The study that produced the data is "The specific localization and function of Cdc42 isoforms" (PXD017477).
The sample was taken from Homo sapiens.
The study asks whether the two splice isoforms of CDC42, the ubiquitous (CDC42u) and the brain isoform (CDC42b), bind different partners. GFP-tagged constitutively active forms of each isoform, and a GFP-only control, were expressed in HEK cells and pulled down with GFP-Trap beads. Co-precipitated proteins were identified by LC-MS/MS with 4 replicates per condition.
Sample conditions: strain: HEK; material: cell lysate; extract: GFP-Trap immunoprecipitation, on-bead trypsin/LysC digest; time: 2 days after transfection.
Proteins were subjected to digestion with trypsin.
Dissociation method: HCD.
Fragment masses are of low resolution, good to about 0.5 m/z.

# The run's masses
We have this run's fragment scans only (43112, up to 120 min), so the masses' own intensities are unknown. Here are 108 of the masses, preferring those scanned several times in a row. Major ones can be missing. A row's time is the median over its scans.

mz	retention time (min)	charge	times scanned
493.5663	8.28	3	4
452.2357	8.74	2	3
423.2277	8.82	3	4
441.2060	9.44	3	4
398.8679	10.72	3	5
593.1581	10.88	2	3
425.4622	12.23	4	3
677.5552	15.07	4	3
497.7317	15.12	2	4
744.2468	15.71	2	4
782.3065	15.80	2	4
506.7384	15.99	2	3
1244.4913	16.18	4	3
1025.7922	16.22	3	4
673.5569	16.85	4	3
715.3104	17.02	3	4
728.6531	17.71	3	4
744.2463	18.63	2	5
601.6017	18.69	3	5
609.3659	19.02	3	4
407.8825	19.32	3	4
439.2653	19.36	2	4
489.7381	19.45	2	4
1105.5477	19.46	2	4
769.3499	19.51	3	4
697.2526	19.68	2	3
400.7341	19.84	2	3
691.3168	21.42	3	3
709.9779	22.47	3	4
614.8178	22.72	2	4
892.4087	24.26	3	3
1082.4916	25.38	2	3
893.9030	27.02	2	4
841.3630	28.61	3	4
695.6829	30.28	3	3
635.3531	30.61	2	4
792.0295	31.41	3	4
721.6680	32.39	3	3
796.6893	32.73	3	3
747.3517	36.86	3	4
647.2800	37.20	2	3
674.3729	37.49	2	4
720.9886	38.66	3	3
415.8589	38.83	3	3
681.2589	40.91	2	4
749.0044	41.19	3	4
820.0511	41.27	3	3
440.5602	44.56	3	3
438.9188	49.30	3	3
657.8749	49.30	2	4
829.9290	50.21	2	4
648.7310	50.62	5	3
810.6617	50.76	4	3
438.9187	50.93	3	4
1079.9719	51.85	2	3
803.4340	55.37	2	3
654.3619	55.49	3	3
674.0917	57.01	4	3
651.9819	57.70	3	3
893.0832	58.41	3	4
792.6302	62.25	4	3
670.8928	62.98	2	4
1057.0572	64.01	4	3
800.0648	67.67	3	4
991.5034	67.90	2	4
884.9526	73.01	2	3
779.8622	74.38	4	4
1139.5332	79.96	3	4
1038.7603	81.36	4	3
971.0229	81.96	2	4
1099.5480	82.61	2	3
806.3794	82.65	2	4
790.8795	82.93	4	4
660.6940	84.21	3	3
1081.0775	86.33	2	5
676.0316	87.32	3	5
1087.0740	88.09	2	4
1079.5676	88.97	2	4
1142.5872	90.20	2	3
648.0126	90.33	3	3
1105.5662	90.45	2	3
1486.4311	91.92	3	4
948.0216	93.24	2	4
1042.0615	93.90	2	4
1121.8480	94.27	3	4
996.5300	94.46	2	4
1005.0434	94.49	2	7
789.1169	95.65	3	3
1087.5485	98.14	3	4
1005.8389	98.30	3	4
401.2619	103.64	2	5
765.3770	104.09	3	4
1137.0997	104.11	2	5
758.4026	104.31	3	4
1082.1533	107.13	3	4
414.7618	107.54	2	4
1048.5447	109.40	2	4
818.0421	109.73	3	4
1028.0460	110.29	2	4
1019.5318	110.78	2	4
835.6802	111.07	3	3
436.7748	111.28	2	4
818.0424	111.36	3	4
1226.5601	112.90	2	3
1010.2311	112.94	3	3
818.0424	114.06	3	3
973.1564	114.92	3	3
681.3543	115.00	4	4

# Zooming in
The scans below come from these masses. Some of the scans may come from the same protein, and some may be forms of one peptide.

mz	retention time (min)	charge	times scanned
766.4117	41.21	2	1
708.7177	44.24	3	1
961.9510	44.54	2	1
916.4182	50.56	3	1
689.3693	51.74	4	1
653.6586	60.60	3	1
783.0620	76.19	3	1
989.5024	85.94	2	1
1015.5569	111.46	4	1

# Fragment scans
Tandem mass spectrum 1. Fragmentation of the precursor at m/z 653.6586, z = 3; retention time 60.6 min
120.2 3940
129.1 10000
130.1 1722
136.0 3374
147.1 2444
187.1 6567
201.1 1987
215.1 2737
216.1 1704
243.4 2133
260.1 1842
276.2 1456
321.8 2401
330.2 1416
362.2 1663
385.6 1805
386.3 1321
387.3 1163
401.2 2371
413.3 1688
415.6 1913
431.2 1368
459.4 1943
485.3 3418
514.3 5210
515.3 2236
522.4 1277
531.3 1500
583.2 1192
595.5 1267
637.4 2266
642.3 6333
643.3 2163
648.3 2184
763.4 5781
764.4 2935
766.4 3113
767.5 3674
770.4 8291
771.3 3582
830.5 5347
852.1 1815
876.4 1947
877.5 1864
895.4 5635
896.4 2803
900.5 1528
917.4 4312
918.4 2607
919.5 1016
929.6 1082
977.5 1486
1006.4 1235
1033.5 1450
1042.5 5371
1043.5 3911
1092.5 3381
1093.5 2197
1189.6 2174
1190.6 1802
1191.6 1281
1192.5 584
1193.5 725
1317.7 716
Candidates, best first:
* REDIQQFFEEFQSKK [99%]
Protein: Putative E3 ubiquitin-protein ligase UBR7 (UBR7, Q8N806)
Identified fragments:
129.1 a1 or y1-H2O
770.4 b6
642.3 b5
895.4 y7
1042.5 y8
514.3 b4
917.4 b7
120.2 imm F
1043.5 y8 isotope
771.3 b6 isotope
766.4 y6
896.4 y7 isotope
918.4 b7 isotope
147.1 y1
321.8 b5++
401.2 b3
637.4 y5
515.3 b4 isotope
1189.6 y9
643.3 b5 isotope
201.1 b3++
459.4 b7++
385.6 b6++
1190.6 y9 isotope
362.2 y3
595.5 y9++
1193.5 b9
1317.7 y10

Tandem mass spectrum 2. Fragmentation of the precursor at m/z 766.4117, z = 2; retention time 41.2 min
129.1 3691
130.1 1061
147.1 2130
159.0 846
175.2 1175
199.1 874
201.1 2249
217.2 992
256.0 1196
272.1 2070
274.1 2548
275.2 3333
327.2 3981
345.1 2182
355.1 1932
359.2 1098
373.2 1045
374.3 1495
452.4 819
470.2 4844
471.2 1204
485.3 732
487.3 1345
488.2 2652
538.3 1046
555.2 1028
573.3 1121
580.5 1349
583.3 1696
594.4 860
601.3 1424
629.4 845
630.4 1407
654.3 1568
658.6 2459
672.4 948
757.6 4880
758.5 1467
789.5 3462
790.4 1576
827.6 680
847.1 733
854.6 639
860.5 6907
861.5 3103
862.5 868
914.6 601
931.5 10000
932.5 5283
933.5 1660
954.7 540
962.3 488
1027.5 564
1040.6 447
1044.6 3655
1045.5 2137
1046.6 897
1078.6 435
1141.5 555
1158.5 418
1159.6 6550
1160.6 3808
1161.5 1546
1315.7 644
Candidates, best first:
* ESGVDIAAGNMLVKK [99%]
Protein: Trifunctional purine biosynthetic protein adenosine-3 (GART, P22102)
Identified fragments:
931.5 y9
860.5 y8
1159.6 y11
932.5 y9 isotope
757.6 p-H2O++
470.2 b5-H2O
1160.6 y11 isotope
129.1 y1-H2O
1044.6 y10
789.5 y7
275.2 y2
861.5 y8 isotope
488.2 b5
274.1 b3
658.6 y13++
345.1 a4
147.1 y1
355.1 b4-H2O
583.3 b6-H2O
790.4 y7 isotope
654.3 b7-H2O
374.3 y3
601.3 b6 or y5-NH3
580.5 y11++
487.3 y4
471.2 b5-H2O isotope
256.0 b3-H2O
573.3 a6
373.2 b4
217.2 b2
672.4 b7
199.1 b2-H2O
1315.7 y13
1141.5 b12-NH3
1158.5 b12

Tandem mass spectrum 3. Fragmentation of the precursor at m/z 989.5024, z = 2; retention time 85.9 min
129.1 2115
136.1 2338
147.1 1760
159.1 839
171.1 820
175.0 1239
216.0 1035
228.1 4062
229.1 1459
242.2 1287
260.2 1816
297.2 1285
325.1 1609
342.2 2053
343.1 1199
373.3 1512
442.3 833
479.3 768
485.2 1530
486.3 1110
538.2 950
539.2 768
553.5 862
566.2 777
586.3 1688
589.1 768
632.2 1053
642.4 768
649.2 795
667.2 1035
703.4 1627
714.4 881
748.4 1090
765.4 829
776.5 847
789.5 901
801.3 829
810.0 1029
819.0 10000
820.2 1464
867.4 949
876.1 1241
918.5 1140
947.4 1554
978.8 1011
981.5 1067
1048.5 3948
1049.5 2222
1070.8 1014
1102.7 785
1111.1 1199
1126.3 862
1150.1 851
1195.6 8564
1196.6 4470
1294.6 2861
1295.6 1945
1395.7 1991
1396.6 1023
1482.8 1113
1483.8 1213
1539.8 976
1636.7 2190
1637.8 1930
Candidates, best first:
* LNNPGSTVFTEDCNILLK [90%]
Protein: DNA (cytosine-5)-methyltransferase 1 (DNMT1, P26358)
Identified fragments:
819.0 y15++
1195.6 y10
1196.6 y10 isotope
228.1 b2
1048.5 y9
1294.6 y11
1049.5 y9 isotope
1636.7 y15
129.1 y1-H2O
342.2 b3
1395.7 y12
1295.6 y11 isotope
1637.8 y15 isotope
260.2 y2
147.1 y1
703.4 y6
325.1 b3-NH3
947.4 y8
373.3 y3
242.2 y2-H2O
876.1 y16++
1483.8 y13 isotope
1482.8 y13
486.3 y4
667.2 b7-NH3
1396.6 y12 isotope
1539.8 y14
765.4 b8-H2O
566.2 b6-NH3
479.3 b5-NH3

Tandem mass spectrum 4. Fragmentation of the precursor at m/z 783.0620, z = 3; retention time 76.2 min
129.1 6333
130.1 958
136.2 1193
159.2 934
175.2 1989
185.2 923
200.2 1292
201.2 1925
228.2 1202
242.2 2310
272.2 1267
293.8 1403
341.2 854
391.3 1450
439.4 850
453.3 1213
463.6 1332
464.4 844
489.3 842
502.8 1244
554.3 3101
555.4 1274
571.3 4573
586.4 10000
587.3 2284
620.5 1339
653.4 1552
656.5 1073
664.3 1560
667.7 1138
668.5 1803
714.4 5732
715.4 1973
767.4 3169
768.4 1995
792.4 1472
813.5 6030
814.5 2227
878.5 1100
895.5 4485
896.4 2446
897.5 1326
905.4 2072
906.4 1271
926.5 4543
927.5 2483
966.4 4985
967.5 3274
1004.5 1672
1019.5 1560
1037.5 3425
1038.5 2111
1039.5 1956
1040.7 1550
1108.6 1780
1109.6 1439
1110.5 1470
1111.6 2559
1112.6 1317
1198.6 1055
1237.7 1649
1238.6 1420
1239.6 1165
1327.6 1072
Candidates, best first:
* LKPDDSGVNIAEAAAQNVYCLR [90%]
Protein: DNA topoisomerase 2-binding protein 1 (TOPBP1, Q92547)
Identified fragments:
966.4 y8
926.5 b9
895.5 y7
1037.5 y9
967.5 y8 isotope
767.4 y6
554.3 y4
927.5 b9 isotope
896.4 y7 isotope
242.2 b2
1038.5 y9 isotope
175.2 y1
1108.6 y10
1237.7 y11
653.4 y5
1110.5 b11
391.3 y3
1109.6 y10 isotope
1238.6 y11 isotope
620.5 b12++
555.4 y4 isotope
136.2 imm Y

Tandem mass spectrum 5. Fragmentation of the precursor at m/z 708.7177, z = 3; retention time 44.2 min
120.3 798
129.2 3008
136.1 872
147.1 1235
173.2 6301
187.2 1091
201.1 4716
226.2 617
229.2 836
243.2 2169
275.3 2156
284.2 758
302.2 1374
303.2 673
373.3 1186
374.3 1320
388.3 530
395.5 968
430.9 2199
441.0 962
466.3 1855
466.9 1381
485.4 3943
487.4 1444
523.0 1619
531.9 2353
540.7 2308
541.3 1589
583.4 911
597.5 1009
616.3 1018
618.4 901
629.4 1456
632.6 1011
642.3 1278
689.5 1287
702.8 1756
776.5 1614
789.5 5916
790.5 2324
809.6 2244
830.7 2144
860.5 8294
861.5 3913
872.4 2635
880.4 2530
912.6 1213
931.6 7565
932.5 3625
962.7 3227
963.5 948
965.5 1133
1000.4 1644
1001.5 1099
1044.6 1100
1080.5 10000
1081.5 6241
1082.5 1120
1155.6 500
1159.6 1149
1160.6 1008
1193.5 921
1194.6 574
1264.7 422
Relative to scan 2, the neutral mass is about 592.32 Da heavier. Shared peaks include scan 2's y2, y3, y4, y7, y8, y9, y10 and y11. Shifted by that mass: scan 2's b4 to 965.5 (b9 here), b5 to 1080.5 (b10 here), b7 to 1264.7 (b12 here).
Candidates, best first:
* SLTYKESGVDIAAGNMLVKK [99%]
Protein: Trifunctional purine biosynthetic protein adenosine-3 (GART, P22102)
Identified fragments:
1080.5 b10
860.5 y8
931.6 y9
173.2 a2
1081.5 b10 isotope
789.5 y7
201.1 b2
861.5 y8 isotope
932.5 y9 isotope
962.7 y18++
129.2 y1-H2O
531.9 b10-H2O++
790.5 y7 isotope
540.7 b10++
430.9 y8++
275.3 y2
830.7 y16++
466.3 y9++
702.8 p-H2O+++
523.0 y10++
487.4 y4
302.2 b3
374.3 y3
642.3 y18+++
147.1 y1
1159.6 y11
965.5 b9
1044.6 y10
597.5 b11++
1160.6 y11 isotope
395.5 y7++
1193.5 b11
618.4 y5
136.1 imm Y
284.2 b3-H2O
1194.6 b11 isotope
1264.7 b12

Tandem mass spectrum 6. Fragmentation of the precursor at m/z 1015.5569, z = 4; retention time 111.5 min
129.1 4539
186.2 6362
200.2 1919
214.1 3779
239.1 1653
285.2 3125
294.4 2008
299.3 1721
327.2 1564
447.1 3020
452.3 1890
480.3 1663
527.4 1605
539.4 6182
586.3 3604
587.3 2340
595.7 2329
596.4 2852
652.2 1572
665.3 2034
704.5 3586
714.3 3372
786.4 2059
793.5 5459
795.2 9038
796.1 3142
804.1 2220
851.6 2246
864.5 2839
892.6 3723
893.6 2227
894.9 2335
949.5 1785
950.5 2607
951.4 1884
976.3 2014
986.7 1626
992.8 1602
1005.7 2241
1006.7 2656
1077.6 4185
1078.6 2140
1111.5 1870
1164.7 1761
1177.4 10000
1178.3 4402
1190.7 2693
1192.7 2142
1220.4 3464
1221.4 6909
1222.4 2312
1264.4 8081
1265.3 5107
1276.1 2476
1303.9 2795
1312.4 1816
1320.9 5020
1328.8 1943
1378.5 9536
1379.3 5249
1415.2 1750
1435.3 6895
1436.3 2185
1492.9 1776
Candidates, best first:
* NVAKPSPVVGQLIDLSSPLIQLSPEADKENVDSPLLKF isolated at M+1 [85%]
Protein: G2 and S phase-expressed protein 1 (GTSE1, Q9NYZ3)
Identified fragments:
1177.4 y21++
1378.5 y25++
1264.4 y23++
1435.3 y26++
186.2 a2
539.4 b11++
793.5 b8
1320.9 y24++
1077.6 b11
214.1 b2
892.6 b9
704.5 y6
285.2 b3
447.1 b9++
1303.9 b13
1190.7 b12
894.9 y16++
851.6 y15++
893.6 b9 isotope
1078.6 b11 isotope
294.4 y2
949.5 b10 or b19-H2O++
299.3 b6++

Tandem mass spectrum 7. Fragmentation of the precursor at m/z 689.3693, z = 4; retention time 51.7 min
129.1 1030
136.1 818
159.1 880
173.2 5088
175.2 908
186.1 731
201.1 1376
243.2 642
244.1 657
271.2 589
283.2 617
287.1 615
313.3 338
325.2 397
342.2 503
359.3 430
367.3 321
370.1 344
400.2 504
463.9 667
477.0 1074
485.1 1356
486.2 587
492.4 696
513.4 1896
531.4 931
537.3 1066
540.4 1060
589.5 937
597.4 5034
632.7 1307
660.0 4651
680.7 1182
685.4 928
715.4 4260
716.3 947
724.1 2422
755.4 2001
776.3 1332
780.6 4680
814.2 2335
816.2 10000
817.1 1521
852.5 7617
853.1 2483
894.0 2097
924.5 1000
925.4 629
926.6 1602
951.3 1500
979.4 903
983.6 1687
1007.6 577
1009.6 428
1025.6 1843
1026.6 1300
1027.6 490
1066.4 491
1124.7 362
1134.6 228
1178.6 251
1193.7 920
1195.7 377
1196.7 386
Candidates, best first:
* VGDKLLEVNGVALQGAEHHEAVEALR [99%]
Protein: Protein scribble homolog (SCRIB, Q14160)
Identified fragments:
816.2 y15++
780.6 y14++
660.0 y12++
724.1 y13++
894.0 y17++
755.4 b7
513.4 b5 or b10++
1025.6 b10
951.3 y18++
201.1 b4++
485.1 b9++
1026.6 b10 isotope
129.1 a2
924.5 y8
531.4 y9++
175.2 y1
244.1 a3
925.4 y8 isotope
271.2 y2-NH3
1007.6 b10-H2O
400.2 b4
342.2 y3-NH3
359.3 y3
1195.7 b12
1124.7 b11

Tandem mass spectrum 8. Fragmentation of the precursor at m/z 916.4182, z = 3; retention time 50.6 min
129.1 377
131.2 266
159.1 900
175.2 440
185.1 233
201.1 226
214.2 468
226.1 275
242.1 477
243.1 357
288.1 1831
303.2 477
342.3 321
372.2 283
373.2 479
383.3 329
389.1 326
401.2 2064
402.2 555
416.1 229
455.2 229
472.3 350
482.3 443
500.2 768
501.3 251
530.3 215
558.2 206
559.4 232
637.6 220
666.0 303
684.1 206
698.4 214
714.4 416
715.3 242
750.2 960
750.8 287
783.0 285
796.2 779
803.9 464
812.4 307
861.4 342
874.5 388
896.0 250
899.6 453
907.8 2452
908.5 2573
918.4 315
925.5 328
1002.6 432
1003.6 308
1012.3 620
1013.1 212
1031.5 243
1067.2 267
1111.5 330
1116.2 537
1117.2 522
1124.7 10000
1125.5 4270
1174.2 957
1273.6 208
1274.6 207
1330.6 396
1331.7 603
Candidates, best first:
* SAELVPQGEDDSEYLERDAPAGDAGR [99%]
Protein: Endonuclease 8-like 2 (NEIL2, Q969S2)
Identified fragments:
1124.7 y21++
401.2 b4
288.1 b3
750.2 y21+++
1174.2 y22++
159.1 b2
500.2 b5
402.2 b4 isotope
373.2 a4
303.2 y3
214.2 y2-H2O
803.9 y15++
482.3 b5-H2O
175.2 y1
714.4 y8
1330.6 y25++
861.4 y16++
383.3 b4-H2O
501.3 b5 isotope
715.3 y8 isotope

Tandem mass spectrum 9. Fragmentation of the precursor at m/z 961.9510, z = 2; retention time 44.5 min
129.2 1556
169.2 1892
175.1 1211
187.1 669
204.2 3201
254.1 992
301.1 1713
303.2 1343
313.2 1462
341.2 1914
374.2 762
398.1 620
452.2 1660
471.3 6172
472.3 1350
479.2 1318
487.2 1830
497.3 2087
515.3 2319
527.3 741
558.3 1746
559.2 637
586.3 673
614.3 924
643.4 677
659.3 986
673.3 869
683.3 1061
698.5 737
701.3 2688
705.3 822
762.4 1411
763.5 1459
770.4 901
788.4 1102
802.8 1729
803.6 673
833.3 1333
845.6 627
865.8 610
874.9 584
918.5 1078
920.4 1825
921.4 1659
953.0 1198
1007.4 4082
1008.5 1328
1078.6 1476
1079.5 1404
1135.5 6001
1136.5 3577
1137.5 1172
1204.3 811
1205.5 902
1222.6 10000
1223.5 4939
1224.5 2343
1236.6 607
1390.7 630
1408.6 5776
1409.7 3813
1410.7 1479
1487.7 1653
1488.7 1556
Candidates, best first:
* SSSGPVWSGASSACTSPAVGK [90%]
Protein: G2 and S phase-expressed protein 1 (GTSE1, Q9NYZ3)
Identified fragments:
1222.6 y14
471.3 y5
1135.5 y13
1408.6 y15
1223.5 y14 isotope
1007.4 y11
1409.7 y15 isotope
1136.5 y13 isotope
204.2 y2
701.3 b7
515.3 b6
497.3 b6-H2O
487.2 a6
920.4 y10
558.3 y6
802.8 y17++
301.1 b4-H2O
129.2 y1-H2O
1078.6 y12
762.4 y8
472.3 y5 isotope
303.2 y3
833.3 y9
1008.5 y11 isotope
175.1 b2
953.0 p-H2O++
788.4 b8
918.5 y20++
683.3 b7-H2O
659.3 y7
1205.5 y14-NH3
770.4 b8-H2O
673.3 a7
705.3 y15++
374.2 y4
187.1 y2-NH3
559.2 y6 isotope
1390.7 y15-H2O
398.1 b5-H2O
865.8 y19-H2O++
1236.6 a14
874.9 y19++

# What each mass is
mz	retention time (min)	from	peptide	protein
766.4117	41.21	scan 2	ESGVDIAAGNMLVKK	GART
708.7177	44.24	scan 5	SLTYKESGVDIAAGNMLVKK	GART
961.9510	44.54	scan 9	SSSGPVWSGASSACTSPAVGK	GTSE1
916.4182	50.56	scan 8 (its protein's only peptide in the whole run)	SAELVPQGEDDSEYLERDAPAGDAGR	NEIL2 (rests on one peptide)
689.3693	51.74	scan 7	VGDKLLEVNGVALQGAEHHEAVEALR	SCRIB
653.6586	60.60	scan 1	REDIQQFFEEFQSKK	UBR7
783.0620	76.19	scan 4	LKPDDSGVNIAEAAAQNVYCLR	TOPBP1
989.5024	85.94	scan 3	LNNPGSTVFTEDCNILLK	DNMT1
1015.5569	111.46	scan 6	NVAKPSPVVGQLIDLSSPLIQLSPEADKENVDSPLLKF isolated at M+1	GTSE1

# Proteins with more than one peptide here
- Scans 2 and 5: 2 peptides of Trifunctional purine biosynthetic protein adenosine-3 (GART, P22102). These scans cover residues 434-453 of its 1010 residues.
- Scans 6 and 9: 2 peptides of G2 and S phase-expressed protein 1 (GTSE1, Q9NYZ3). These scans cover residues 330-350 and 702-739 of its 739 residues.